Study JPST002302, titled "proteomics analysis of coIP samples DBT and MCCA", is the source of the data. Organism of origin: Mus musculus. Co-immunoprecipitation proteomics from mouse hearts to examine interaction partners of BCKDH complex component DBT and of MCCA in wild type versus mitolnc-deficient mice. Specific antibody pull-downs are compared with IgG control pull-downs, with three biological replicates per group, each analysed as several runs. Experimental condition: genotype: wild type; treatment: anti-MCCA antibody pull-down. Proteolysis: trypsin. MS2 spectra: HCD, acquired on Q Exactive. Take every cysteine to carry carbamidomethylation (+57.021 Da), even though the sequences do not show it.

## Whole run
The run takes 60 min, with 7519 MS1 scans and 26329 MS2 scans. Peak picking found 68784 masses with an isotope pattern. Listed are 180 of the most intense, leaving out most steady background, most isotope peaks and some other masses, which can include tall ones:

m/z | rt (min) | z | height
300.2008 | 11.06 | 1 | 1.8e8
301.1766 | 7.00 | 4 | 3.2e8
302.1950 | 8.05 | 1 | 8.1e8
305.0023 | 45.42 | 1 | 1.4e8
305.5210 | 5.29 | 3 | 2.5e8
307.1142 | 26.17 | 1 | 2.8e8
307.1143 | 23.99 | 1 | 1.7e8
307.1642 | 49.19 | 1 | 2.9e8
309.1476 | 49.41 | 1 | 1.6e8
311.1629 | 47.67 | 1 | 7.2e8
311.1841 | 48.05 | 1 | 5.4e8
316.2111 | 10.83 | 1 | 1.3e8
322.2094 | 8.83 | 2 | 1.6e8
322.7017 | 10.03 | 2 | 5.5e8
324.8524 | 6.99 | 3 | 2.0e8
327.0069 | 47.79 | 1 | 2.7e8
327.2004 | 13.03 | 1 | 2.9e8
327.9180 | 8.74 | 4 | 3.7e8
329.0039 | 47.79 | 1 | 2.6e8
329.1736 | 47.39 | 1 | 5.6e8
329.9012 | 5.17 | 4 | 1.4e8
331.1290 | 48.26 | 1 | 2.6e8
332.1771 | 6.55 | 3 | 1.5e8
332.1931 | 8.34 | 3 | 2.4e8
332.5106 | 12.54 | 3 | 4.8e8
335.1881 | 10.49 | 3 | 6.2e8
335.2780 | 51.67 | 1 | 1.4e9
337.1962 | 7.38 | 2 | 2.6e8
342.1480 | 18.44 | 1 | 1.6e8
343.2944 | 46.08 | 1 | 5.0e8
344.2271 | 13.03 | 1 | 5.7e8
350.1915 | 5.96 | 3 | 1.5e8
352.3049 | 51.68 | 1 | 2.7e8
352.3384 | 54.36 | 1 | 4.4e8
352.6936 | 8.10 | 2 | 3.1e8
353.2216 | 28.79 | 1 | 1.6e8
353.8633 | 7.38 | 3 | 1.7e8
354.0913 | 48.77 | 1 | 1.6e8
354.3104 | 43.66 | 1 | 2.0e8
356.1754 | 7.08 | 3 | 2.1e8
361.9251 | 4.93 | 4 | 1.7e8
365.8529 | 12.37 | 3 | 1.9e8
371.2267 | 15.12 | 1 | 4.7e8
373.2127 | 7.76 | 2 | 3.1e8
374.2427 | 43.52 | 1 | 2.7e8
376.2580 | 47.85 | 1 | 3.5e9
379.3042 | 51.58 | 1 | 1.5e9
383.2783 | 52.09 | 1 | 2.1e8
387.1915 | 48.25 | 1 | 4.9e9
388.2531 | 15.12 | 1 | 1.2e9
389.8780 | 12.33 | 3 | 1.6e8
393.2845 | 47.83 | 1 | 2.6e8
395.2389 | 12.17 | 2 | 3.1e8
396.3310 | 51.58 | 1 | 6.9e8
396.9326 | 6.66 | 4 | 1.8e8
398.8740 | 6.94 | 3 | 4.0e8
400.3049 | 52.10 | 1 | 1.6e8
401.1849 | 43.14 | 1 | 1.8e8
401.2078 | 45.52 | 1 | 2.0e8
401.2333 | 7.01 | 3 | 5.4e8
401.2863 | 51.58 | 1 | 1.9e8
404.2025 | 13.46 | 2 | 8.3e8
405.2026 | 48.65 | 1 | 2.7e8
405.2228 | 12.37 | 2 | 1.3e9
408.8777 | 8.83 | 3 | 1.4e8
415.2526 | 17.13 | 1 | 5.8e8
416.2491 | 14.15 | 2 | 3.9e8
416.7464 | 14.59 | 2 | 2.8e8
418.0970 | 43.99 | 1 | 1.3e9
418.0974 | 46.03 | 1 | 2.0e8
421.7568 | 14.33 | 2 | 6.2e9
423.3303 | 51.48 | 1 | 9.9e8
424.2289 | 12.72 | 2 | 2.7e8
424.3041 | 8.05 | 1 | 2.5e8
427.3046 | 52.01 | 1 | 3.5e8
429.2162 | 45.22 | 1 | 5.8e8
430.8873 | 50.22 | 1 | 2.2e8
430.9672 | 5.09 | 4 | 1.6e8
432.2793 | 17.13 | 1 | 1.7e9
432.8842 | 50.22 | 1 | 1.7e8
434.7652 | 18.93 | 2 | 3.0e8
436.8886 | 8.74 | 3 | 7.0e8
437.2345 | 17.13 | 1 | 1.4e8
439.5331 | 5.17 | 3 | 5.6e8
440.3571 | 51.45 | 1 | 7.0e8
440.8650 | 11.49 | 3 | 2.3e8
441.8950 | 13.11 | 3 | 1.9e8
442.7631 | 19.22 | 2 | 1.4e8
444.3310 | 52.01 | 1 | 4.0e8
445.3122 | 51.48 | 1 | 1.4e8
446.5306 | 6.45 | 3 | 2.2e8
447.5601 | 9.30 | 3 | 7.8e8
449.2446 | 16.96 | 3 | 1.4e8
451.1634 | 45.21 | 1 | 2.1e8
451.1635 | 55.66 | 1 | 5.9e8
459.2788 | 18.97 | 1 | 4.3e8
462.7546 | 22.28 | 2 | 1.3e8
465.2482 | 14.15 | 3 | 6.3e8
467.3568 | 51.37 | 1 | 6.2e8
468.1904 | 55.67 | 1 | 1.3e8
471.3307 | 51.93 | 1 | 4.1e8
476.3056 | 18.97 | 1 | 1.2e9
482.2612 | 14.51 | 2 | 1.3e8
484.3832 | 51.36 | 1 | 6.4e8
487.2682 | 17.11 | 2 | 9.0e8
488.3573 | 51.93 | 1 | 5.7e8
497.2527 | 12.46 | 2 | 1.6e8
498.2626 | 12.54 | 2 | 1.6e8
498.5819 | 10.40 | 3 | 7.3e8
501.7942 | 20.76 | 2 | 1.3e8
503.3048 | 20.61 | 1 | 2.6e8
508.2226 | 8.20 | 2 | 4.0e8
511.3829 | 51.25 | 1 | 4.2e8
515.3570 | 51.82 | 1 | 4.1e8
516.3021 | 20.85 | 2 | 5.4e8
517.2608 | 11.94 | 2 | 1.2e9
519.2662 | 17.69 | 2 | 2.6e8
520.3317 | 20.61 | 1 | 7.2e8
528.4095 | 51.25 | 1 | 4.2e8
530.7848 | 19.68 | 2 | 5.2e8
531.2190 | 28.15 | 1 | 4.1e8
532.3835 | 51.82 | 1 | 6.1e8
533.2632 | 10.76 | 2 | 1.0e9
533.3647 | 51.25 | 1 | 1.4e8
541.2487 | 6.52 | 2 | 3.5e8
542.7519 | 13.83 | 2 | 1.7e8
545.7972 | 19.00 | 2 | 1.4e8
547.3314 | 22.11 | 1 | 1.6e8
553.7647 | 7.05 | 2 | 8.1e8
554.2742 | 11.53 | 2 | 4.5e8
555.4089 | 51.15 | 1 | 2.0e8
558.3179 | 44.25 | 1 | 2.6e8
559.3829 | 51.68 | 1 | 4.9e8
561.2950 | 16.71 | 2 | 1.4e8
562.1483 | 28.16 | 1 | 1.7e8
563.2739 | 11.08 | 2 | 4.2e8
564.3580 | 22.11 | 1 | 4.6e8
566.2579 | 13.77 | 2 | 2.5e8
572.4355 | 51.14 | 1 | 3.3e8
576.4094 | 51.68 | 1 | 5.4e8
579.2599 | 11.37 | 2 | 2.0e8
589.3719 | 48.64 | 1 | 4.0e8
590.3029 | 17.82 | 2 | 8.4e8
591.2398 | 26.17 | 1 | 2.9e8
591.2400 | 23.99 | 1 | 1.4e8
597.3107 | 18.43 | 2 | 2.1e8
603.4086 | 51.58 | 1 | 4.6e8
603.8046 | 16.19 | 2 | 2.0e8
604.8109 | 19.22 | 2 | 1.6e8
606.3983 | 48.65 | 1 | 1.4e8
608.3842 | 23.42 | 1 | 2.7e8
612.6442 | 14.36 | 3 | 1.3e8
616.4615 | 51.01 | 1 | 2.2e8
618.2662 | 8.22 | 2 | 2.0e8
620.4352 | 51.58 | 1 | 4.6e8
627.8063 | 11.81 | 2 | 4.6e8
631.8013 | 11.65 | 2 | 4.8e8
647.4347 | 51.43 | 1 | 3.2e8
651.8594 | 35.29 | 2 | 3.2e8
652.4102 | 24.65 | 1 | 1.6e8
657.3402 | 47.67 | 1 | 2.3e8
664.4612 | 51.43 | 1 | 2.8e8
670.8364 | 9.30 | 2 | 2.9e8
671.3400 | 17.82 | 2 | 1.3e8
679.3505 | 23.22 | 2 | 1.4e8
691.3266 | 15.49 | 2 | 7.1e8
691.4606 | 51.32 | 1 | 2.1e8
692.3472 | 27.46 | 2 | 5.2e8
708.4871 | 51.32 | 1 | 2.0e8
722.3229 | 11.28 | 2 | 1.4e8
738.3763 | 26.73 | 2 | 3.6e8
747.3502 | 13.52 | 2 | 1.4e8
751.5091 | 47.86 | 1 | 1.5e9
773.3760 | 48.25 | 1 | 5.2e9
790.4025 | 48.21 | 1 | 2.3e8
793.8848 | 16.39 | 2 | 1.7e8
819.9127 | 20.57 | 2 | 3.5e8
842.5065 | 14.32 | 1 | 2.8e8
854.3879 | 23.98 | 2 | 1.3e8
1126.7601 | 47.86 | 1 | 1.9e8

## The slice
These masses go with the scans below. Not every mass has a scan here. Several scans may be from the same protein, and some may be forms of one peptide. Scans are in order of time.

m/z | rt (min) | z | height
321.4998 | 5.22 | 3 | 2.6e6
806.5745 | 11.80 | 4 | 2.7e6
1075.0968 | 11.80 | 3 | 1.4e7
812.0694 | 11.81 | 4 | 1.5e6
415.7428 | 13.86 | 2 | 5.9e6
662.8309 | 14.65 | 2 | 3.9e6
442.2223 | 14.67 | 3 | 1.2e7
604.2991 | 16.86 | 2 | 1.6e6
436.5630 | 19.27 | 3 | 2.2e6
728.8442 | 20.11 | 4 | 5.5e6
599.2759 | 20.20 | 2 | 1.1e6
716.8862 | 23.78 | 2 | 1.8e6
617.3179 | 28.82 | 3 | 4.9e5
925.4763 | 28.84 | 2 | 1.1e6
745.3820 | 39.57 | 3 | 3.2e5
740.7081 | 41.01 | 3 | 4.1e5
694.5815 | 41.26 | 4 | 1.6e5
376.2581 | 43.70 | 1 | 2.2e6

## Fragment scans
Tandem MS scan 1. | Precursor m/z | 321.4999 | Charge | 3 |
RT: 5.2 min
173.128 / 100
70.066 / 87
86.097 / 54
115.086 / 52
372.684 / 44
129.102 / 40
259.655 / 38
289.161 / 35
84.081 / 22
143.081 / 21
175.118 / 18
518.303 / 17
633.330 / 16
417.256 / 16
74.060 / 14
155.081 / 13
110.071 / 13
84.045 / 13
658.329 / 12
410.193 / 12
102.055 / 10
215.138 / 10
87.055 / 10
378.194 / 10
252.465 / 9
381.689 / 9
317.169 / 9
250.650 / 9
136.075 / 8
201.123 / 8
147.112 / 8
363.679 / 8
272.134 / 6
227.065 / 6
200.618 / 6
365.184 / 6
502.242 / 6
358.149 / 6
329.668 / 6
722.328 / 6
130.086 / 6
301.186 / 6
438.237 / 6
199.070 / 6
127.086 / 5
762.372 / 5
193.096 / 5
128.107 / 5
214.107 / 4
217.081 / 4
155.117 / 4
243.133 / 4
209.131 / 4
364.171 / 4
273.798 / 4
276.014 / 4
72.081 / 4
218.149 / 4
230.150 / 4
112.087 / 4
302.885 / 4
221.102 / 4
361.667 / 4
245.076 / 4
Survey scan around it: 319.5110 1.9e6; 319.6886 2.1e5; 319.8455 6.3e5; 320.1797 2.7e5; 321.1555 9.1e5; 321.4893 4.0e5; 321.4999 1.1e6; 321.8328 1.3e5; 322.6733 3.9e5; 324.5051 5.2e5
Matches:
#1 SLEDTKNR (prob. 0.99)
Protein: Keratin, type I cytoskeletal 9 (KRT9, P35527, Homo sapiens) (or a close relative), a common contaminant
Ions assigned:
173.128 / 100 "a2+"
70.066 / 87 "unknown"
86.097 / 54 "imm. L/I"
115.086 / 52 "unknown"
372.684 / 44 "y6-H2O++"
129.102 / 40 "unknown"
259.655 / 38 "y4++"
289.161 / 35 "y2+"
84.081 / 22 "imm. K-NH3"
143.081 / 21 "unknown"
175.118 / 18 "y1+"
518.303 / 17 "y4+"
633.330 / 16 "y5+"
417.256 / 16 "y3+"
74.060 / 14 "imm. T"
155.081 / 13 "unknown"
110.071 / 13 "unknown"
84.045 / 13 "imm. E-H2O"
658.329 / 12 "unknown"
410.193 / 12 "unknown"
102.055 / 10 "imm. E"
215.138 / 10 "int LE-CO"
87.055 / 10 "imm. N"
378.194 / 10 "unknown"
252.465 / 9 "unknown"
381.689 / 9 "y6++"
317.169 / 9 "y5++"
250.650 / 9 "y4-H2O++"
136.075 / 8 "unknown"
201.123 / 8 "b2+"
147.112 / 8 "unknown"
363.679 / 8 "unknown"
272.134 / 6 "y2-NH3+"
227.065 / 6 "int ED-H2O"
200.618 / 6 "y3-NH3++"
365.184 / 6 "unknown"
502.242 / 6 "unknown"
358.149 / 6 "unknown"
329.668 / 6 "unknown"
722.328 / 6 "unknown"
130.086 / 6 "unknown"
301.186 / 6 "unknown"
438.237 / 6 "unknown"
199.070 / 6 "int DT-H2O"
127.086 / 5 "unknown"
762.372 / 5 "y6+"
193.096 / 5 "unknown"
128.107 / 5 "unknown"
214.107 / 4 "unknown"
217.081 / 4 "int DT"
155.117 / 4 "unknown"
243.133 / 4 "int LE"
209.131 / 4 "y3++"
364.171 / 4 "unknown"
273.798 / 4 "unknown"
276.014 / 4 "unknown"
72.081 / 4 "unknown"
218.149 / 4 "unknown"
230.150 / 4 "int TK"
112.087 / 4 "imm. R-NH3"
302.885 / 4 "unknown"
221.102 / 4 "unknown"
361.667 / 4 "unknown"
245.076 / 4 "int ED"

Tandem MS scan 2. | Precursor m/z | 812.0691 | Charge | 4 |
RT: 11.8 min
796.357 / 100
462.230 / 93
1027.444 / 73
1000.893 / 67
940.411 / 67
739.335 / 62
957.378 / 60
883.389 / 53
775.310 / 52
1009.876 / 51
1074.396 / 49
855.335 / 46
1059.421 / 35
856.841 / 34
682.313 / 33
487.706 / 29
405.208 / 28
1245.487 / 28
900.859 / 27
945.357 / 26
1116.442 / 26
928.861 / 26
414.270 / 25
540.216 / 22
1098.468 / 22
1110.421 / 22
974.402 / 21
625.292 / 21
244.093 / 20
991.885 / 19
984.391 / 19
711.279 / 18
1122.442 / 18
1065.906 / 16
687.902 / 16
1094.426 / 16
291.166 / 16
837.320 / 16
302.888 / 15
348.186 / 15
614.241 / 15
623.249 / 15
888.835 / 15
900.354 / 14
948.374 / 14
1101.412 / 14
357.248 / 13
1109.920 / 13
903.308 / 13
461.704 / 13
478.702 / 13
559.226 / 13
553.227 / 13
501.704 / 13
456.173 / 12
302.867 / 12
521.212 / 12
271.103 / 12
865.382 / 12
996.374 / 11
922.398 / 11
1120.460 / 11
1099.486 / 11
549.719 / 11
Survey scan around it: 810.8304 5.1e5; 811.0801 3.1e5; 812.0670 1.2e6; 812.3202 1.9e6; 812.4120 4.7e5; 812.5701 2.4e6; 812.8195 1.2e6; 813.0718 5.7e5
Matches: no confident match

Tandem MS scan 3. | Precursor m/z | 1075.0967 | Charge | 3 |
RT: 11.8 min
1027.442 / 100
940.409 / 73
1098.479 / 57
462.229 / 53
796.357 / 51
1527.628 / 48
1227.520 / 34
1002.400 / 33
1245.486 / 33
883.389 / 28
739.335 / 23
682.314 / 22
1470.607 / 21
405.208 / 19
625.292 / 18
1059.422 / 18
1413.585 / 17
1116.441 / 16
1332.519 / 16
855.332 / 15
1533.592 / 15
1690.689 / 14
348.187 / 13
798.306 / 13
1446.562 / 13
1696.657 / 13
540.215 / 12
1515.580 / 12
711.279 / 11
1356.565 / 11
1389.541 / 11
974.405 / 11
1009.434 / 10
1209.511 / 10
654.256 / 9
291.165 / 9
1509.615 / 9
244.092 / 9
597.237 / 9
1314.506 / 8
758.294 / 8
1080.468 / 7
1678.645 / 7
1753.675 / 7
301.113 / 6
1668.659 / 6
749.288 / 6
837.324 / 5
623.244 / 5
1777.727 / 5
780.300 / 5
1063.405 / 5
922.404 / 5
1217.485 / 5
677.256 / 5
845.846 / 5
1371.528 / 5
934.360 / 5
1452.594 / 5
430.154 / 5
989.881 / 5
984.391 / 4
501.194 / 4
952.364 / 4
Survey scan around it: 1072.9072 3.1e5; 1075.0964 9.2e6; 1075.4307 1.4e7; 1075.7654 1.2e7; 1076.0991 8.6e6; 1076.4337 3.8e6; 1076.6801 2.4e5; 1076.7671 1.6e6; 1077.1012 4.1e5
Matches:
#1 GGSGGSHGGGSGFGGESGGSYGGGEEASGSGGGYGGGSGK (prob. 0.99)
Protein: Keratin, type I cytoskeletal 9 (KRT9, P35527, Homo sapiens) (or a close relative), a common contaminant
Ions assigned:
1027.442 / 100 "y13+"
940.409 / 73 "y12+"
1098.479 / 57 "y14+"
462.229 / 53 "y6+"
796.357 / 51 "y10+"
1527.628 / 48 "y19+"
1227.520 / 34 "y15+"
1002.400 / 33 "b13+"
1245.486 / 33 "b16+"
883.389 / 28 "y11+"
739.335 / 23 "y9+"
682.314 / 22 "y8+"
1470.607 / 21 "y18+"
405.208 / 19 "y5+"
625.292 / 18 "y7+"
1059.422 / 18 "b14+"
1413.585 / 17 "y17+"
1116.441 / 16 "b15+"
1332.519 / 16 "b17+"
855.332 / 15 "b12+"
1533.592 / 15 "b20+"
1690.689 / 14 "y20+"
348.187 / 13 "y4+"
798.306 / 13 "b11+"
1446.562 / 13 "b19+"
1696.657 / 13 "b21+"
540.215 / 12 "b7+"
1515.580 / 12 "b20-H2O+"
711.279 / 11 "b10+"
1356.565 / 11 "y16+"
1389.541 / 11 "b18+"
974.405 / 11 "a13+"
1009.434 / 10 "y13-H2O+"
1209.511 / 10 "y15-H2O+"
654.256 / 9 "b9+"
291.165 / 9 "y3+"
1509.615 / 9 "y19-H2O+"
244.092 / 9 "int GGE"
597.237 / 9 "b8+"
1314.506 / 8 "b17-H2O+"
758.294 / 8 "b20-H2O++"
1080.468 / 7 "y14-H2O+"
1678.645 / 7 "b21-H2O+"
1753.675 / 7 "b22+"
301.113 / 6 "int GGGE"
1668.659 / 6 "a21+"
749.288 / 6 "unknown"
837.324 / 5 "b12-H2O+"
623.244 / 5 "b16++"
1777.727 / 5 "y21+"
780.300 / 5 "b11-H2O+"
1063.405 / 5 "b26++"
922.404 / 5 "y12-H2O+"
1217.485 / 5 "a16+"
677.256 / 5 "unknown"
845.846 / 5 "y20++"
1371.528 / 5 "b18-H2O+"
934.360 / 5 "b24++"
1452.594 / 5 "y18-H2O+"
430.154 / 5 "unknown"
989.881 / 5 "b25-H2O++"
984.391 / 4 "b13-H2O+"
501.194 / 4 "unknown"
952.364 / 4 "unknown"

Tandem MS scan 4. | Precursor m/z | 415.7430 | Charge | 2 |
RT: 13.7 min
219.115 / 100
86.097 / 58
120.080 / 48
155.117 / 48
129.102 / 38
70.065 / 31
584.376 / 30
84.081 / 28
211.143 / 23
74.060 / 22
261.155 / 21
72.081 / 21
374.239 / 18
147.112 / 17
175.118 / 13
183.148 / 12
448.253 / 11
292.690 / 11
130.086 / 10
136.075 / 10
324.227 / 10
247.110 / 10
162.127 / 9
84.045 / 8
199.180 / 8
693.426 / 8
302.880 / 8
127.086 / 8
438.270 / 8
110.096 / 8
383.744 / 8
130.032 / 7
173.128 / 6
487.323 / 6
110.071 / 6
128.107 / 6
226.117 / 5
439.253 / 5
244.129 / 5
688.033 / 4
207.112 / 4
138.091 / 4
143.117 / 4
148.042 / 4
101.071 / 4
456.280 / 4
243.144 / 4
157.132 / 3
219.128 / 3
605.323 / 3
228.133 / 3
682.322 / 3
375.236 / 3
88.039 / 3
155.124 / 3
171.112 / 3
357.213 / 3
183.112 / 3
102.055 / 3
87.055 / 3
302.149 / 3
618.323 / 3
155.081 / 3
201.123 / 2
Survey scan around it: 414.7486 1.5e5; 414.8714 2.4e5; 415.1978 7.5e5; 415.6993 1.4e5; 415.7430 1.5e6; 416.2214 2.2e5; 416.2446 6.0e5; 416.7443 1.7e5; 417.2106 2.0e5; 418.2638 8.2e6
Matches:
#1 M[Oxidation]VPLLNK (prob. 0.99)
Protein: Junction plakoglobin (Jup, Q02257)
Ions assigned:
219.115 / 100 "a2+"
86.097 / 58 "imm. L/I"
120.080 / 48 "unknown"
155.117 / 48 "unknown"
129.102 / 38 "y1-H2O+"
70.065 / 31 "imm. P"
584.376 / 30 "y5+"
84.081 / 28 "imm. K-NH3"
211.143 / 23 "int PL"
74.060 / 22 "unknown"
261.155 / 21 "y2+"
72.081 / 21 "imm. V"
374.239 / 18 "y3+"
147.112 / 17 "y1+"
175.118 / 13 "unknown"
183.148 / 12 "int PL-CO"
448.253 / 11 "unknown"
292.690 / 11 "y5++"
130.086 / 10 "y1-NH3+"
136.075 / 10 "unknown"
324.227 / 10 "int PLL"
247.110 / 10 "b2+"
162.127 / 9 "unknown"
84.045 / 8 "unknown"
199.180 / 8 "unknown"
693.426 / 8 "unknown"
302.880 / 8 "unknown"
127.086 / 8 "unknown"
438.270 / 8 "int PLLN"
110.096 / 8 "unknown"
383.744 / 8 "precursor-CH4SO++"
130.032 / 7 "unknown"
173.128 / 6 "unknown"
487.323 / 6 "y4+"
110.071 / 6 "unknown"
128.107 / 6 "unknown"
226.117 / 5 "unknown"
439.253 / 5 "unknown"
244.129 / 5 "y2-NH3+"
688.033 / 4 "unknown"
207.112 / 4 "unknown"
138.091 / 4 "unknown"
143.117 / 4 "unknown"
148.042 / 4 "unknown"
101.071 / 4 "unknown"
456.280 / 4 "unknown"
243.144 / 4 "y2-H2O+"
157.132 / 3 "unknown"
219.128 / 3 "unknown"
605.323 / 3 "unknown"
228.133 / 3 "int LN"
682.322 / 3 "unknown"
375.236 / 3 "unknown"
88.039 / 3 "unknown"
155.124 / 3 "unknown"
171.112 / 3 "unknown"
357.213 / 3 "y3-NH3+"
183.112 / 3 "b2-CH4SO+"
102.055 / 3 "unknown"
87.055 / 3 "imm. N"
302.149 / 3 "unknown"
618.323 / 3 "unknown"
155.081 / 3 "unknown"
201.123 / 2 "unknown"

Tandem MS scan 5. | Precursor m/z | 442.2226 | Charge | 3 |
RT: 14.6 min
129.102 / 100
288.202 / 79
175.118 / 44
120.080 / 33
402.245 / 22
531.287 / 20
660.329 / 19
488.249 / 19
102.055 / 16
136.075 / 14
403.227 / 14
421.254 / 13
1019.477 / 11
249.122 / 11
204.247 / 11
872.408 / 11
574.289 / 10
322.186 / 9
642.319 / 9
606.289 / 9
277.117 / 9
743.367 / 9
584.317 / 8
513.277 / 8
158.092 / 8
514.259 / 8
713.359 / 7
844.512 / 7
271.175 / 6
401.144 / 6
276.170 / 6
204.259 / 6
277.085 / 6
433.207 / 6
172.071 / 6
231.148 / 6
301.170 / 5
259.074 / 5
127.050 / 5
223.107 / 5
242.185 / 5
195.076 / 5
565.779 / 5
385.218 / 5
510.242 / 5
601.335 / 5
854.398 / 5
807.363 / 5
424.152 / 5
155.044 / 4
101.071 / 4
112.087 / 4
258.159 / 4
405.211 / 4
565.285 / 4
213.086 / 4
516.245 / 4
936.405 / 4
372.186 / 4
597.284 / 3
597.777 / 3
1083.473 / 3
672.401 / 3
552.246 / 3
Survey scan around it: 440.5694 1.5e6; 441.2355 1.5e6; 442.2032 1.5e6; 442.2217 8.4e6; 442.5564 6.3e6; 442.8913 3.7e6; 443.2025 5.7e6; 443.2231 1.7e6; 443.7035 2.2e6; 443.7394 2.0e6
Matches:
#1 IKFEM[Oxidation]EQN[Deamidated]LR (prob. 0.70)
#2 IKFEM[Oxidation]EQ[Deamidated]NLR (prob. 0.30)
The peaks do not settle the modification site.
Protein: Keratin, type I cytoskeletal 9 (KRT9, P35527, Homo sapiens) (or a close relative), a common contaminant
Ions assigned, assuming the first:
129.102 / 100 "unknown"
288.202 / 79 "y2+"
175.118 / 44 "y1+"
120.080 / 33 "imm. F"
402.245 / 22 "unknown"
531.287 / 20 "y4+"
660.329 / 19 "y5+"
488.249 / 19 "unknown"
102.055 / 16 "imm. E"
136.075 / 14 "unknown"
403.227 / 14 "y3+"
421.254 / 13 "unknown"
1019.477 / 11 "y8-CH4SO+"
249.122 / 11 "unknown"
204.247 / 11 "unknown"
872.408 / 11 "y7-CH4SO+"
574.289 / 10 "y9-CH4SO++"
322.186 / 9 "unknown"
642.319 / 9 "y5-H2O+"
606.289 / 9 "y9++"
277.117 / 9 "unknown"
743.367 / 9 "y6-CH4SO+"
584.317 / 8 "unknown"
513.277 / 8 "y4-H2O+"
158.092 / 8 "y1-NH3+"
514.259 / 8 "y4-NH3+"
713.359 / 7 "unknown"
844.512 / 7 "unknown"
271.175 / 6 "y2-NH3+"
401.144 / 6 "unknown"
276.170 / 6 "unknown"
204.259 / 6 "unknown"
277.085 / 6 "unknown"
433.207 / 6 "unknown"
172.071 / 6 "unknown"
231.148 / 6 "unknown"
301.170 / 5 "unknown"
259.074 / 5 "unknown"
127.050 / 5 "unknown"
223.107 / 5 "unknown"
242.185 / 5 "b2+"
195.076 / 5 "unknown"
565.779 / 5 "unknown"
385.218 / 5 "y3-H2O+"
510.242 / 5 "unknown"
601.335 / 5 "b5-CH4SO+"
854.398 / 5 "unknown"
807.363 / 5 "y6+"
424.152 / 5 "int FEM[Oxidation]"
155.044 / 4 "unknown"
101.071 / 4 "imm. Q"
112.087 / 4 "imm. R-NH3"
258.159 / 4 "unknown"
405.211 / 4 "int KFE"
565.285 / 4 "unknown"
213.086 / 4 "unknown"
516.245 / 4 "unknown"
936.405 / 4 "y7+"
372.186 / 4 "unknown"
597.284 / 3 "y9-H2O++"
597.777 / 3 "y9-NH3++"
1083.473 / 3 "y8+"
672.401 / 3 "unknown"
552.246 / 3 "int KFEM[Oxidation]"

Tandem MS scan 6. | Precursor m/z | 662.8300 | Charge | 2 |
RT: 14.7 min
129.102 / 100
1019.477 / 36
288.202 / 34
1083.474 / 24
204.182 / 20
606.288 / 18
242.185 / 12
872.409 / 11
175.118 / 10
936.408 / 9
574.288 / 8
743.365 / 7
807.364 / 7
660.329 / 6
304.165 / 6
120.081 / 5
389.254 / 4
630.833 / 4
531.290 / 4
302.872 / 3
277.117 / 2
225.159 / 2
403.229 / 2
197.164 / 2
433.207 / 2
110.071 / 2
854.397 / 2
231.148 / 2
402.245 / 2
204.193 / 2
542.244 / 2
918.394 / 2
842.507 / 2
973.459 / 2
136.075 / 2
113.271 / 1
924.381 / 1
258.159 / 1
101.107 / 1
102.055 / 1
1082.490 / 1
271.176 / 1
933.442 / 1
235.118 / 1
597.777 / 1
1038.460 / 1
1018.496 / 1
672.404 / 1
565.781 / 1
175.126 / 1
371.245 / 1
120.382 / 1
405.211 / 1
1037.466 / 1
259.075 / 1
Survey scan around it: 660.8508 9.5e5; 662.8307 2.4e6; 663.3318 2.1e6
Matches:
#1 IKFEM[Oxidation]EQN[Deamidated]LR (prob. 0.90)
#2 IKFEM[Oxidation]EQ[Deamidated]NLR (prob. 0.10)
The peaks do not settle the modification site.
Protein: Keratin, type I cytoskeletal 9 (KRT9, P35527, Homo sapiens) (or a close relative), a common contaminant
Ions assigned, assuming the first:
129.102 / 100 "unknown"
1019.477 / 36 "y8-CH4SO+"
288.202 / 34 "y2+"
1083.474 / 24 "y8+"
204.182 / 20 "unknown"
606.288 / 18 "y9++"
242.185 / 12 "b2+"
872.409 / 11 "y7-CH4SO+"
175.118 / 10 "y1+"
936.408 / 9 "y7+"
574.288 / 8 "y9-CH4SO++"
743.365 / 7 "y6-CH4SO+"
807.364 / 7 "y6+"
660.329 / 6 "y5+"
304.165 / 6 "unknown"
120.081 / 5 "imm. F"
389.254 / 4 "b3+"
630.833 / 4 "precursor-CH4SO++"
531.290 / 4 "y4+"
302.872 / 3 "unknown"
277.117 / 2 "unknown"
225.159 / 2 "b2-NH3+"
403.229 / 2 "y3+"
197.164 / 2 "unknown"
433.207 / 2 "unknown"
110.071 / 2 "unknown"
854.397 / 2 "unknown"
231.148 / 2 "unknown"
402.245 / 2 "unknown"
204.193 / 2 "unknown"
542.244 / 2 "y8++"
918.394 / 2 "y7-H2O+"
842.507 / 2 "unknown"
973.459 / 2 "b8-CH4SO+"
136.075 / 2 "unknown"
113.271 / 1 "unknown"
924.381 / 1 "unknown"
258.159 / 1 "unknown"
101.107 / 1 "imm. K"
102.055 / 1 "imm. E"
1082.490 / 1 "unknown"
271.176 / 1 "y2-NH3+"
933.442 / 1 "unknown"
235.118 / 1 "unknown"
597.777 / 1 "y9-NH3++"
1038.460 / 1 "b8+ isotope"
1018.496 / 1 "unknown"
672.404 / 1 "unknown"
565.781 / 1 "unknown"
175.126 / 1 "unknown"
371.245 / 1 "b3-H2O+"
120.382 / 1 "unknown"
405.211 / 1 "int KFE"
1037.466 / 1 "b8+"
259.075 / 1 "unknown"

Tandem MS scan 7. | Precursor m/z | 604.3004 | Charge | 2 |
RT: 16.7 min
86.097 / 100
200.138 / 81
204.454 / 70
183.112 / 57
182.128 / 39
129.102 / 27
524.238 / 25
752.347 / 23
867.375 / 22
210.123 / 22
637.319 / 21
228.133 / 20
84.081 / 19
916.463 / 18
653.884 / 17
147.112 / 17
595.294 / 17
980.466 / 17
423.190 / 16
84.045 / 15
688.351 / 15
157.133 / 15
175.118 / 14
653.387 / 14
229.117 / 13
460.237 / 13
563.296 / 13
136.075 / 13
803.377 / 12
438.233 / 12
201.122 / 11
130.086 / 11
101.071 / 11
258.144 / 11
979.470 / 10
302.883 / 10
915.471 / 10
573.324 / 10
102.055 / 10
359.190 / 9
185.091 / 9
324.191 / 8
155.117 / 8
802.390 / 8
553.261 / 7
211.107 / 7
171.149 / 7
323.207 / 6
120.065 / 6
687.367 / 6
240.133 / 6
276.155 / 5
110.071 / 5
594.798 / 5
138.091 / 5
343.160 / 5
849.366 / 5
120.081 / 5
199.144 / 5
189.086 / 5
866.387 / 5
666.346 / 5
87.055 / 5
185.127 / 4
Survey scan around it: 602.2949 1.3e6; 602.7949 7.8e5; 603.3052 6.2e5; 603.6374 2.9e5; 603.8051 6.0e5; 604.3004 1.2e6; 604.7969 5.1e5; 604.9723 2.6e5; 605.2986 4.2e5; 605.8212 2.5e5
Matches:
#1 QVLDN[Deamidated]LTM[Oxidation]EK (prob. 0.90)
Protein: Keratin, type I cytoskeletal 9 (KRT9, P35527, Homo sapiens) (or a close relative), a common contaminant
Ions assigned:
86.097 / 100 "imm. L/I"
200.138 / 81 "a2+"
204.454 / 70 "unknown"
183.112 / 57 "unknown"
182.128 / 39 "unknown"
129.102 / 27 "y1-H2O+"
524.238 / 25 "y4+"
752.347 / 23 "y6+"
867.375 / 22 "y7+"
210.123 / 22 "b2-H2O+"
637.319 / 21 "y5+"
228.133 / 20 "b2+"
84.081 / 19 "imm. K-NH3"
916.463 / 18 "y8-CH4SO+"
653.884 / 17 "unknown"
147.112 / 17 "y1+"
595.294 / 17 "precursor-H2O++"
980.466 / 17 "y8+"
423.190 / 16 "y3+"
84.045 / 15 "imm. E-H2O"
688.351 / 15 "y6-CH4SO+"
157.133 / 15 "unknown"
175.118 / 14 "unknown"
653.387 / 14 "unknown"
229.117 / 13 "int LD"
460.237 / 13 "y4-CH4SO+"
563.296 / 13 "unknown"
136.075 / 13 "unknown"
803.377 / 12 "y7-CH4SO+"
438.233 / 12 "b4-H2O+"
201.122 / 11 "int LD-CO"
130.086 / 11 "y1-NH3+"
101.071 / 11 "a1+"
258.144 / 11 "y2-H2O+"
979.470 / 10 "unknown"
302.883 / 10 "unknown"
915.471 / 10 "unknown"
573.324 / 10 "y5-CH4SO+"
102.055 / 10 "imm. E"
359.190 / 9 "y3-CH4SO+"
185.091 / 9 "unknown"
324.191 / 8 "b3-NH3+"
155.117 / 8 "unknown"
802.390 / 8 "unknown"
553.261 / 7 "b5-H2O+"
211.107 / 7 "b2-NH3+"
171.149 / 7 "unknown"
323.207 / 6 "b3-H2O+"
120.065 / 6 "unknown"
687.367 / 6 "unknown"
240.133 / 6 "unknown"
276.155 / 5 "y2+"
110.071 / 5 "unknown"
594.798 / 5 "unknown"
138.091 / 5 "unknown"
343.160 / 5 "unknown"
849.366 / 5 "y7-H2O+"
120.081 / 5 "unknown"
199.144 / 5 "unknown"
189.086 / 5 "unknown"
866.387 / 5 "unknown"
666.346 / 5 "b6-H2O+"
87.055 / 5 "unknown"
185.127 / 4 "unknown"

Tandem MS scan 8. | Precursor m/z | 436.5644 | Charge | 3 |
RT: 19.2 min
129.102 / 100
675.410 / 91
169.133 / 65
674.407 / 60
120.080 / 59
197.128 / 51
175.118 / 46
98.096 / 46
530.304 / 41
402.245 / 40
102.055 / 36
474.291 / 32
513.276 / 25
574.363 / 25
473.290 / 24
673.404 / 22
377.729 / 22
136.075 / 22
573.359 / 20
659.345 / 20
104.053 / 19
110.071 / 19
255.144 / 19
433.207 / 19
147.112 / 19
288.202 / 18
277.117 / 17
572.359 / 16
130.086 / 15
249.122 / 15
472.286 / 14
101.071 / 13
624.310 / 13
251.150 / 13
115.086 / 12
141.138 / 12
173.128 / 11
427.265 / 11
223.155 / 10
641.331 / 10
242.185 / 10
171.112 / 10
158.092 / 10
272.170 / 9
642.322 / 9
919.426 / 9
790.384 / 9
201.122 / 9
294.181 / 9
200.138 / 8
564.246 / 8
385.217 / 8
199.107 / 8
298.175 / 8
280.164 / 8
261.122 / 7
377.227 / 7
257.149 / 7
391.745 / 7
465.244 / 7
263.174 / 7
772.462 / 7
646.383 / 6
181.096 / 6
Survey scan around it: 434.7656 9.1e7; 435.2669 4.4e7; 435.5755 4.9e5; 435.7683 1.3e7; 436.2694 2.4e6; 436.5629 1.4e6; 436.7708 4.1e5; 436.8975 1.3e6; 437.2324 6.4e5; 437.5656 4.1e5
Relative to scan 6, this peptide measures about 16.97 Da lighter. Shared peaks include scan 6's b2+, y1+ and y2+. Moved by the same mass: that scan's y6+ to 790.384, y7+ to 919.426.
Matches:
#1 IKFEMEQNLR (prob. 0.99)
Protein: Keratin, type I cytoskeletal 9 (KRT9, P35527, Homo sapiens) (or a close relative), a common contaminant
Ions assigned:
129.102 / 100 "unknown"
675.410 / 91 "unknown"
169.133 / 65 "unknown"
674.407 / 60 "unknown"
120.080 / 59 "imm. F"
197.128 / 51 "unknown"
175.118 / 46 "y1+"
98.096 / 46 "unknown"
530.304 / 41 "y4+"
402.245 / 40 "y3+"
102.055 / 36 "imm. E"
474.291 / 32 "unknown"
513.276 / 25 "y4-NH3+"
574.363 / 25 "unknown"
473.290 / 24 "unknown"
673.404 / 22 "unknown"
377.729 / 22 "unknown"
136.075 / 22 "unknown"
573.359 / 20 "unknown"
659.345 / 20 "y5+"
104.053 / 19 "imm. M"
110.071 / 19 "unknown"
255.144 / 19 "unknown"
433.207 / 19 "unknown"
147.112 / 19 "unknown"
288.202 / 18 "y2+"
277.117 / 17 "unknown"
572.359 / 16 "unknown"
130.086 / 15 "unknown"
249.122 / 15 "unknown"
472.286 / 14 "unknown"
101.071 / 13 "imm. Q"
624.310 / 13 "unknown"
251.150 / 13 "unknown"
115.086 / 12 "unknown"
141.138 / 12 "unknown"
173.128 / 11 "unknown"
427.265 / 11 "unknown"
223.155 / 10 "unknown"
641.331 / 10 "y5-H2O+"
242.185 / 10 "b2+"
171.112 / 10 "unknown"
158.092 / 10 "y1-NH3+"
272.170 / 9 "unknown"
642.322 / 9 "y5-NH3+"
919.426 / 9 "y7+"
790.384 / 9 "y6+"
201.122 / 9 "unknown"
294.181 / 9 "unknown"
200.138 / 8 "unknown"
564.246 / 8 "unknown"
385.217 / 8 "y3-NH3+"
199.107 / 8 "unknown"
298.175 / 8 "unknown"
280.164 / 8 "unknown"
261.122 / 7 "unknown"
377.227 / 7 "unknown"
257.149 / 7 "unknown"
391.745 / 7 "unknown"
465.244 / 7 "unknown"
263.174 / 7 "unknown"
772.462 / 7 "unknown"
646.383 / 6 "unknown"
181.096 / 6 "unknown"

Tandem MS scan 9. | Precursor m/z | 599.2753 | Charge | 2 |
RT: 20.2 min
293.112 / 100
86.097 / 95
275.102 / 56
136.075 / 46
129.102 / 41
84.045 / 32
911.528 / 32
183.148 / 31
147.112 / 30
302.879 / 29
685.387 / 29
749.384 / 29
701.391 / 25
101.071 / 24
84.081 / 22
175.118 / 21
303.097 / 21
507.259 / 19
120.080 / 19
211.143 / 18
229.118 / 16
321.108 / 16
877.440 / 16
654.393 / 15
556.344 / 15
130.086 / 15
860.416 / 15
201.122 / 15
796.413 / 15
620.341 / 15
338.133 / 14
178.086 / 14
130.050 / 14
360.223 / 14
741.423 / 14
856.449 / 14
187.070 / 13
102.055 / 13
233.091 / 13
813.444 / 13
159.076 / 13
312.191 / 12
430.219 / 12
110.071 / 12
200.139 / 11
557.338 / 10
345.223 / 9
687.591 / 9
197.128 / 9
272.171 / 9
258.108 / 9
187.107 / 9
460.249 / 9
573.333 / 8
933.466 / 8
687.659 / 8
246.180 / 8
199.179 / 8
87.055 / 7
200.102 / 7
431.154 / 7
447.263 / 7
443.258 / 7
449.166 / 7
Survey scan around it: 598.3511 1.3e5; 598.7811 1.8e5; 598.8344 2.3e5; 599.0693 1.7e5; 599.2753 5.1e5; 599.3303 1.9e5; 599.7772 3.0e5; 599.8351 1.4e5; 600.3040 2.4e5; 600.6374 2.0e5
Matches: unassigned

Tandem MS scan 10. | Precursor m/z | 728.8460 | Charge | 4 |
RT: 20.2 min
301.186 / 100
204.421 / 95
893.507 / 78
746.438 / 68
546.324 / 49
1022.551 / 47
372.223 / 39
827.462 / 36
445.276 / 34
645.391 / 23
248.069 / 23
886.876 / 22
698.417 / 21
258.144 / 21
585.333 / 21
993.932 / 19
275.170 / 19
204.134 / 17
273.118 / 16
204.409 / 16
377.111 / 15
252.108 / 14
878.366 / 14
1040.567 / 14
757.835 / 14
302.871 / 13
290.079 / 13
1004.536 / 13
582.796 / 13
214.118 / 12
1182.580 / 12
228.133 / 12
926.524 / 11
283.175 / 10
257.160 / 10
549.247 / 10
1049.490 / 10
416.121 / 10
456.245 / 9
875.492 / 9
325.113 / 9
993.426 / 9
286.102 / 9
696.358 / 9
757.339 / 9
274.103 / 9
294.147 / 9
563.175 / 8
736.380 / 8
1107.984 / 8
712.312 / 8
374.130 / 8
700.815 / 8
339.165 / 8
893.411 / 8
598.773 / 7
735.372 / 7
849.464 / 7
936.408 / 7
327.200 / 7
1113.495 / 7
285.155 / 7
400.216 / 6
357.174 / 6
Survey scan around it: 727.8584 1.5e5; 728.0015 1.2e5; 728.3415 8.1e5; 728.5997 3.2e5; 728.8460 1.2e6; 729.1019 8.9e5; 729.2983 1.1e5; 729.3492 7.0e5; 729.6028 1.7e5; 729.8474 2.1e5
Matches:
#1 NHKEEM[Oxidation]SQLTGQNSGDVNVEINVAPGK picked at isotope +1 (prob. 0.60)
#2 NHKEEM[Oxidation]SQLTGQNSGDVN[Deamidated]VEINVAPGK (prob. 0.10)
#3 NHKEEM[Oxidation]SQLTGQ[Deamidated]NSGDVNVEINVAPGK (prob. 0.10)
#4 NHKEEM[Oxidation]SQLTGQN[Deamidated]SGDVNVEINVAPGK (prob. 0.05)
Protein: Keratin, type I cytoskeletal 9 (KRT9, P35527, Homo sapiens) (or a close relative), a common contaminant
Ions assigned, assuming the first:
301.186 / 100 "y3+"
204.421 / 95 "unknown"
893.507 / 78 "unknown"
746.438 / 68 "unknown"
546.324 / 49 "unknown"
1022.551 / 47 "y10-H2O+"
372.223 / 39 "y4+"
827.462 / 36 "y8+"
445.276 / 34 "unknown"
645.391 / 23 "unknown"
248.069 / 23 "unknown"
886.876 / 22 "b16++"
698.417 / 21 "y7+"
258.144 / 21 "unknown"
585.333 / 21 "y6+"
993.932 / 19 "b18++ isotope"
275.170 / 19 "unknown"
204.134 / 17 "y2+"
273.118 / 16 "unknown"
204.409 / 16 "unknown"
377.111 / 15 "unknown"
252.108 / 14 "b2+"
878.366 / 14 "b16-NH3++"
1040.567 / 14 "y10+"
757.835 / 14 "b13++ isotope"
302.871 / 13 "unknown"
290.079 / 13 "unknown"
1004.536 / 13 "unknown"
582.796 / 13 "unknown"
214.118 / 12 "unknown"
1182.580 / 12 "unknown"
228.133 / 12 "unknown"
926.524 / 11 "y9+"
283.175 / 10 "y3-H2O+"
257.160 / 10 "unknown"
549.247 / 10 "unknown"
1049.490 / 10 "b9-CH4SO+"
416.121 / 10 "unknown"
456.245 / 9 "int NVEI"
875.492 / 9 "unknown"
325.113 / 9 "unknown"
993.426 / 9 "b18++"
286.102 / 9 "unknown"
696.358 / 9 "unknown"
757.339 / 9 "b13++"
274.103 / 9 "unknown"
294.147 / 9 "unknown"
563.175 / 8 "unknown"
736.380 / 8 "unknown"
1107.984 / 8 "unknown"
712.312 / 8 "unknown"
374.130 / 8 "int NSGD"
700.815 / 8 "unknown"
339.165 / 8 "int EIN-H2O"
893.411 / 8 "unknown"
598.773 / 7 "b10-H2O++"
735.372 / 7 "unknown"
849.464 / 7 "unknown"
936.408 / 7 "b17++"
327.200 / 7 "int INV"
1113.495 / 7 "b9+"
285.155 / 7 "int NVA"
400.216 / 6 "int QLTG"
357.174 / 6 "int EIN"

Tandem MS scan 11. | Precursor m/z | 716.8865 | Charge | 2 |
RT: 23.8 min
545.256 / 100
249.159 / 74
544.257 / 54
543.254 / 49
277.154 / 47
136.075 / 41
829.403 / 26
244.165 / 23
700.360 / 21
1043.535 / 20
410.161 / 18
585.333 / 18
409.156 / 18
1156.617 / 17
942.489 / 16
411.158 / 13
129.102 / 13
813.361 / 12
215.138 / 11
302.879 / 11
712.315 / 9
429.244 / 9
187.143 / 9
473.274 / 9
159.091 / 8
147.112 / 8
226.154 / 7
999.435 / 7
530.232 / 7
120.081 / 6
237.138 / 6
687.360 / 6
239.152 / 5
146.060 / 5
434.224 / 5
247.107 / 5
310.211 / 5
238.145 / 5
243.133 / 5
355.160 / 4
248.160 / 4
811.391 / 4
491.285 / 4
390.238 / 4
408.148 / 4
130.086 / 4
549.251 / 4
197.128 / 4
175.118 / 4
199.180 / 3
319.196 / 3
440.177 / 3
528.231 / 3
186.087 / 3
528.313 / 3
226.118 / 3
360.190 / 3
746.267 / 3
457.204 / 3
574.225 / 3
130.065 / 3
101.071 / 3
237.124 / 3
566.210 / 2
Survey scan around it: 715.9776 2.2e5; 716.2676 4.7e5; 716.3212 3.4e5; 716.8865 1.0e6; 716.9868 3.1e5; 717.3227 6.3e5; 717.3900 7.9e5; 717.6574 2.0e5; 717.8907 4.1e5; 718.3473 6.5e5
Matches:
#1 VQVGCRELRSTK (prob. 0.50)
Protein: Sclerostin domain-containing protein 1 (Sostdc1, Q9CQN4), if the peptide is right
Ions assigned:
545.256 / 100 "unknown"
249.159 / 74 "unknown"
544.257 / 54 "b5+"
543.254 / 49 "unknown"
277.154 / 47 "unknown"
136.075 / 41 "unknown"
829.403 / 26 "b7+"
244.165 / 23 "unknown"
700.360 / 21 "b6+"
1043.535 / 20 "unknown"
410.161 / 18 "unknown"
585.333 / 18 "unknown"
409.156 / 18 "unknown"
1156.617 / 17 "unknown"
942.489 / 16 "b8+"
411.158 / 13 "unknown"
129.102 / 13 "y1-H2O+"
813.361 / 12 "unknown"
215.138 / 11 "unknown"
302.879 / 11 "unknown"
712.315 / 9 "unknown"
429.244 / 9 "unknown"
187.143 / 9 "unknown"
473.274 / 9 "unknown"
159.091 / 8 "unknown"
147.112 / 8 "y1+"
226.154 / 7 "unknown"
999.435 / 7 "unknown"
530.232 / 7 "unknown"
120.081 / 6 "unknown"
237.138 / 6 "unknown"
687.360 / 6 "unknown"
239.152 / 5 "unknown"
146.060 / 5 "unknown"
434.224 / 5 "unknown"
247.107 / 5 "unknown"
310.211 / 5 "unknown"
238.145 / 5 "unknown"
243.133 / 5 "unknown"
355.160 / 4 "unknown"
248.160 / 4 "y2+"
811.391 / 4 "b7-H2O+"
491.285 / 4 "y4+"
390.238 / 4 "unknown"
408.148 / 4 "unknown"
130.086 / 4 "y1-NH3+"
549.251 / 4 "unknown"
197.128 / 4 "unknown"
175.118 / 4 "unknown"
199.180 / 3 "unknown"
319.196 / 3 "unknown"
440.177 / 3 "unknown"
528.231 / 3 "unknown"
186.087 / 3 "unknown"
528.313 / 3 "unknown"
226.118 / 3 "unknown"
360.190 / 3 "unknown"
746.267 / 3 "unknown"
457.204 / 3 "unknown"
574.225 / 3 "unknown"
130.065 / 3 "unknown"
101.071 / 3 "imm. Q"
237.124 / 3 "unknown"
566.210 / 2 "unknown"

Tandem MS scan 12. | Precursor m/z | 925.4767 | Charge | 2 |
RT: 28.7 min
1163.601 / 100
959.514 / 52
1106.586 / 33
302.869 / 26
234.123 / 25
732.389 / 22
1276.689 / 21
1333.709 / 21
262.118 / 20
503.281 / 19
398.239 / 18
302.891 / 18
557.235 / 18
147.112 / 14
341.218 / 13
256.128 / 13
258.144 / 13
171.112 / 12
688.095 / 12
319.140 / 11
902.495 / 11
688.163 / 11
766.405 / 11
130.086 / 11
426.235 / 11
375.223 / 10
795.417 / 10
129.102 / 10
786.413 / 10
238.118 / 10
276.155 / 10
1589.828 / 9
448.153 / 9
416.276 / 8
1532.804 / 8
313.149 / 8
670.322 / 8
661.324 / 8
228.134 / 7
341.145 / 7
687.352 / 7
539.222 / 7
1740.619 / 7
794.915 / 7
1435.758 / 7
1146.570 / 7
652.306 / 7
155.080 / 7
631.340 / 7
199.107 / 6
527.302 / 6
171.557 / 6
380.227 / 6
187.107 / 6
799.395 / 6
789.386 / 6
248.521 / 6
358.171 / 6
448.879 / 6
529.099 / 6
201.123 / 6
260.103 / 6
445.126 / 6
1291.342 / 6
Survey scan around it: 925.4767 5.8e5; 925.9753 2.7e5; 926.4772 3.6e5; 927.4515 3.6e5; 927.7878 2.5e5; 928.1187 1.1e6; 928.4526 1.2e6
Matches:
#1 NFGPTGIGFGGLTQQVEK (prob. 0.99)
Protein: Cysteine and glycine-rich protein 3 (Csrp3, P50462)
Ions assigned:
1163.601 / 100 "y11+"
959.514 / 52 "y9+"
1106.586 / 33 "y10+"
302.869 / 26 "unknown"
234.123 / 25 "a2+"
732.389 / 22 "y6+"
1276.689 / 21 "y12+"
1333.709 / 21 "y13+"
262.118 / 20 "b2+"
503.281 / 19 "y4+"
398.239 / 18 "unknown"
302.891 / 18 "unknown"
557.235 / 18 "b6-NH3+"
147.112 / 14 "y1+"
341.218 / 13 "unknown"
256.128 / 13 "int GPT"
258.144 / 13 "y2-H2O+"
171.112 / 12 "int GI"
688.095 / 12 "unknown"
319.140 / 11 "b3+"
902.495 / 11 "y8+"
688.163 / 11 "unknown"
766.405 / 11 "y15++"
130.086 / 11 "y1-NH3+"
426.235 / 11 "int PTGIG"
375.223 / 10 "y3+"
795.417 / 10 "y16++ isotope"
129.102 / 10 "y1-H2O+"
786.413 / 10 "y16-NH3++"
238.118 / 10 "int GPT-H2O"
276.155 / 10 "y2+"
1589.828 / 9 "unknown"
448.153 / 9 "unknown"
416.276 / 8 "unknown"
1532.804 / 8 "unknown"
313.149 / 8 "int GPTG"
670.322 / 8 "b7-NH3+"
661.324 / 8 "unknown"
228.134 / 7 "int QV"
341.145 / 7 "unknown"
687.352 / 7 "b7+"
539.222 / 7 "unknown"
1740.619 / 7 "unknown"
794.915 / 7 "y16++"
1435.758 / 7 "unknown"
1146.570 / 7 "y11-NH3+"
652.306 / 7 "unknown"
155.080 / 7 "int GP"
631.340 / 7 "y5+"
199.107 / 6 "int PT"
527.302 / 6 "unknown"
171.557 / 6 "unknown"
380.227 / 6 "unknown"
187.107 / 6 "unknown"
799.395 / 6 "unknown"
789.386 / 6 "unknown"
248.521 / 6 "unknown"
358.171 / 6 "int TQQ"
448.879 / 6 "unknown"
529.099 / 6 "unknown"
201.123 / 6 "unknown"
260.103 / 6 "unknown"
445.126 / 6 "unknown"
1291.342 / 6 "unknown"

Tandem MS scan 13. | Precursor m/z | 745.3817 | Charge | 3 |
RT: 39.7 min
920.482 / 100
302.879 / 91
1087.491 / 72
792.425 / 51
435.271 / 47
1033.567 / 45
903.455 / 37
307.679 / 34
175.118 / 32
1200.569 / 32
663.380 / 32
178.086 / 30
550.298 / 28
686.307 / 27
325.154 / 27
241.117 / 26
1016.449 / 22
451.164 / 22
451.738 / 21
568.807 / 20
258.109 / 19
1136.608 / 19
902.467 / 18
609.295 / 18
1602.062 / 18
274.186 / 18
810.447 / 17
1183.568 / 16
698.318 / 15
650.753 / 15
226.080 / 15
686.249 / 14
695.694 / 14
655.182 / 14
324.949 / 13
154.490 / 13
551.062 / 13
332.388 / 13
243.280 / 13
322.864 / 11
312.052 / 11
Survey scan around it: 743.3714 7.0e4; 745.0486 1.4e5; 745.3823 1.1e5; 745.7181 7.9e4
Matches: unidentified

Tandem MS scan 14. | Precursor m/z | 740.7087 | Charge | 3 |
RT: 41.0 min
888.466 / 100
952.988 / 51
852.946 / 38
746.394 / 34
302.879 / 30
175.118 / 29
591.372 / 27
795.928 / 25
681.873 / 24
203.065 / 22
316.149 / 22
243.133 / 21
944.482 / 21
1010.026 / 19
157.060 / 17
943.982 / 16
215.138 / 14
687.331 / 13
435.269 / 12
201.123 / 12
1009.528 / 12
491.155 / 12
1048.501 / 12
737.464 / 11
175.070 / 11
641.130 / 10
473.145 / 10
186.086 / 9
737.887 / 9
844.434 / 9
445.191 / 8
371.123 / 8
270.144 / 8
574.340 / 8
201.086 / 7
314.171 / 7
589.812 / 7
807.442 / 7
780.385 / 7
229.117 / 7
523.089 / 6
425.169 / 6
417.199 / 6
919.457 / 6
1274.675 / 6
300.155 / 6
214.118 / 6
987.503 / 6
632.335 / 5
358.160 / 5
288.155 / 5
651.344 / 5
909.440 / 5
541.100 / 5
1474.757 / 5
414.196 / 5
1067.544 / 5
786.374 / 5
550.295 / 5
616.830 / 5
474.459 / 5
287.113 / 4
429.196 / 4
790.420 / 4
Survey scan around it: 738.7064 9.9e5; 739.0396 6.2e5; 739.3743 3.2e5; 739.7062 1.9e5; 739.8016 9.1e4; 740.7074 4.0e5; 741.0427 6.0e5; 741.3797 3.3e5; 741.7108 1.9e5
Matches:
#1 SDLEANVEALIQ[Deamidated]ETDFLRR (prob. 0.95)
Ions assigned:
888.466 / 100 "y15++"
952.988 / 51 "y16++"
852.946 / 38 "y14++"
746.394 / 34 "y12++"
302.879 / 30 "unknown"
175.118 / 29 "y1+"
591.372 / 27 "y4+"
795.928 / 25 "y13++"
681.873 / 24 "y11++"
203.065 / 22 "b2+"
316.149 / 22 "b3+"
243.133 / 21 "int LE"
944.482 / 21 "y16-NH3++"
1010.026 / 19 "y17++ isotope"
157.060 / 17 "unknown"
943.982 / 16 "y16-H2O++"
215.138 / 14 "int LE-CO"
687.331 / 13 "unknown"
435.269 / 12 "unknown"
201.123 / 12 "int DL-CO"
1009.528 / 12 "y17++"
491.155 / 12 "unknown"
1048.501 / 12 "y8-NH3+"
737.464 / 11 "unknown"
175.070 / 11 "a2+"
641.130 / 10 "unknown"
473.145 / 10 "unknown"
186.086 / 9 "int AN"
737.887 / 9 "unknown"
844.434 / 9 "y14-NH3++"
445.191 / 8 "b4+"
371.123 / 8 "unknown"
270.144 / 8 "unknown"
574.340 / 8 "y4-NH3+"
201.086 / 7 "int EA"
314.171 / 7 "int LEA"
589.812 / 7 "y9++"
807.442 / 7 "y6+"
780.385 / 7 "unknown"
229.117 / 7 "int DL"
523.089 / 6 "unknown"
425.169 / 6 "unknown"
417.199 / 6 "a4+"
919.457 / 6 "y7-NH3+"
1274.675 / 6 "y10-NH3+"
300.155 / 6 "int VEA"
214.118 / 6 "int NV"
987.503 / 6 "unknown"
632.335 / 5 "unknown"
358.160 / 5 "int DLE"
288.155 / 5 "a3+"
651.344 / 5 "unknown"
909.440 / 5 "unknown"
541.100 / 5 "unknown"
1474.757 / 5 "y12-NH3+"
414.196 / 5 "int EANV"
1067.544 / 5 "unknown"
786.374 / 5 "unknown"
550.295 / 5 "unknown"
616.830 / 5 "unknown"
474.459 / 5 "unknown"
287.113 / 4 "unknown"
429.196 / 4 "int DLEA"
790.420 / 4 "y6-NH3+"

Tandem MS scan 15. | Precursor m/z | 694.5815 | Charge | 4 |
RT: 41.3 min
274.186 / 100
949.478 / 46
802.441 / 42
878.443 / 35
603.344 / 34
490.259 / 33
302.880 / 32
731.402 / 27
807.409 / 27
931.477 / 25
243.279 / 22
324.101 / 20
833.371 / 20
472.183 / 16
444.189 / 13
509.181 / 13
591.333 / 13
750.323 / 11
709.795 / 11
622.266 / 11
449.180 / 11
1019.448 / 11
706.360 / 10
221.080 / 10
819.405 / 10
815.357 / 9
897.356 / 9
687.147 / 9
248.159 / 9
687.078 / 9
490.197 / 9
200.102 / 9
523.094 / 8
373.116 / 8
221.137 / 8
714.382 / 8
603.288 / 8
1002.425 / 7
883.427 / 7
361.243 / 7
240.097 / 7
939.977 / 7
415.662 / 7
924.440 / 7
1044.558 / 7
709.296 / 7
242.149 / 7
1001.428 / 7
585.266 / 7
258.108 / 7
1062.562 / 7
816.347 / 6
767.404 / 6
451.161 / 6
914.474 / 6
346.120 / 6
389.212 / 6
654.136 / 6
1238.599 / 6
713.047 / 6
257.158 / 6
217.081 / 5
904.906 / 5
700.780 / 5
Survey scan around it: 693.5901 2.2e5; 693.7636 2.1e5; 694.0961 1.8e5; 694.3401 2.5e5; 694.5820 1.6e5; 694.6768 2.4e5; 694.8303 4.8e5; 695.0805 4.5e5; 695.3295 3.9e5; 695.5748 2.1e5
Matches:
#1 YCGQLQM[Oxidation]IQEQISNLEAQITDVR with a sodium ion in place of a proton (+21.982 Da); the site is not settled (prob. 0.90)
Protein: Keratin, type I cytoskeletal 9 (KRT9, P35527, Homo sapiens) (or a close relative), a common contaminant
Ions assigned:
274.186 / 100 "y2+"
949.478 / 46 "unknown"
802.441 / 42 "y7+"
878.443 / 35 "unknown"
603.344 / 34 "y5+"
490.259 / 33 "y4+"
302.880 / 32 "unknown"
731.402 / 27 "y6+"
807.409 / 27 "unknown"
931.477 / 25 "y8+"
243.279 / 22 "unknown"
324.101 / 20 "b2+"
833.371 / 20 "unknown"
472.183 / 16 "unknown"
444.189 / 13 "unknown"
509.181 / 13 "b4+"
591.333 / 13 "unknown"
750.323 / 11 "b6+"
709.795 / 11 "unknown"
622.266 / 11 "b5+"
449.180 / 11 "unknown"
1019.448 / 11 "unknown"
706.360 / 10 "unknown"
221.080 / 10 "unknown"
819.405 / 10 "y14++"
815.357 / 9 "unknown"
897.356 / 9 "b7+"
687.147 / 9 "unknown"
248.159 / 9 "unknown"
687.078 / 9 "unknown"
490.197 / 9 "unknown"
200.102 / 9 "int AQ"
523.094 / 8 "unknown"
373.116 / 8 "unknown"
221.137 / 8 "unknown"
714.382 / 8 "y6-NH3+"
603.288 / 8 "unknown"
1002.425 / 7 "unknown"
883.427 / 7 "y15++"
361.243 / 7 "unknown"
240.097 / 7 "unknown"
939.977 / 7 "y16++"
415.662 / 7 "unknown"
924.440 / 7 "unknown"
1044.558 / 7 "y9+"
709.296 / 7 "unknown"
242.149 / 7 "int QL"
1001.428 / 7 "unknown"
585.266 / 7 "unknown"
258.108 / 7 "unknown"
1062.562 / 7 "unknown"
816.347 / 6 "unknown"
767.404 / 6 "unknown"
451.161 / 6 "unknown"
914.474 / 6 "unknown"
346.120 / 6 "unknown"
389.212 / 6 "y3+"
654.136 / 6 "unknown"
1238.599 / 6 "unknown"
713.047 / 6 "unknown"
257.158 / 6 "y2-NH3+"
217.081 / 5 "int TD"
904.906 / 5 "unknown"
700.780 / 5 "unknown"

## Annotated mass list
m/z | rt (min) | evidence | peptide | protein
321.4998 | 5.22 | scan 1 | SLEDTKNR | KRT9 of Homo sapiens (or a close relative), a contaminant
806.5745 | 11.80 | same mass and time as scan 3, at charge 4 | GGSGGSHGGGSGFGGESGGSYGGGEEASGSGGGYGGGSGK | KRT9 of Homo sapiens (or a close relative), a contaminant
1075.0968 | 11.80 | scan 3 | GGSGGSHGGGSGFGGESGGSYGGGEEASGSGGGYGGGSGK | KRT9 of Homo sapiens (or a close relative), a contaminant
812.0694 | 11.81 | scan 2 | no label | -
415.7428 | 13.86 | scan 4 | M[Oxidation]VPLLNK | Jup
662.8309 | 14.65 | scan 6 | IKFEM[Oxidation]EQN[Deamidated]LR (site uncertain) | KRT9 of Homo sapiens (or a close relative), a contaminant
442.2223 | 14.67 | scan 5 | IKFEM[Oxidation]EQN[Deamidated]LR (site uncertain) | KRT9 of Homo sapiens (or a close relative), a contaminant
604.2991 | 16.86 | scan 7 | QVLDN[Deamidated]LTM[Oxidation]EK | KRT9 of Homo sapiens (or a close relative), a contaminant
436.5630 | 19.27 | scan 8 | IKFEMEQNLR | KRT9 of Homo sapiens (or a close relative), a contaminant
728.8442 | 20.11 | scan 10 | NHKEEM[Oxidation]SQLTGQNSGDVNVEINVAPGK picked at isotope +1 (modification uncertain) | KRT9 of Homo sapiens (or a close relative), a contaminant
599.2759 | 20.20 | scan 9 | no label | -
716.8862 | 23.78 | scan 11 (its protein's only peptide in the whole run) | VQVGCRELRSTK (only a guess) | Sostdc1, if the peptide is right (rests on one peptide)
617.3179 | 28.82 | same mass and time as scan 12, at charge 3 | NFGPTGIGFGGLTQQVEK | Csrp3
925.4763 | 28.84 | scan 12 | NFGPTGIGFGGLTQQVEK | Csrp3
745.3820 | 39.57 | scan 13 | no label | -
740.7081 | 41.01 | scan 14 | SDLEANVEALIQ[Deamidated]ETDFLRR | -
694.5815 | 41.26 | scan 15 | YCGQLQM[Oxidation]IQEQISNLEAQITDVR and a sodium ion in place of a proton (+21.982 Da), position not fixed by the fragments | KRT9 of Homo sapiens (or a close relative), a contaminant
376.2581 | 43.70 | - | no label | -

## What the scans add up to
- Scans 1, 3, 5, 6, 7, 8, 10 and 15: 6 peptides of Keratin, type I cytoskeletal 9 (KRT9, P35527, Homo sapiens), a common contaminant. These scans cover residues 241-250, 262-271, 291-317, 397-427 and 580-619 of its 623 residues.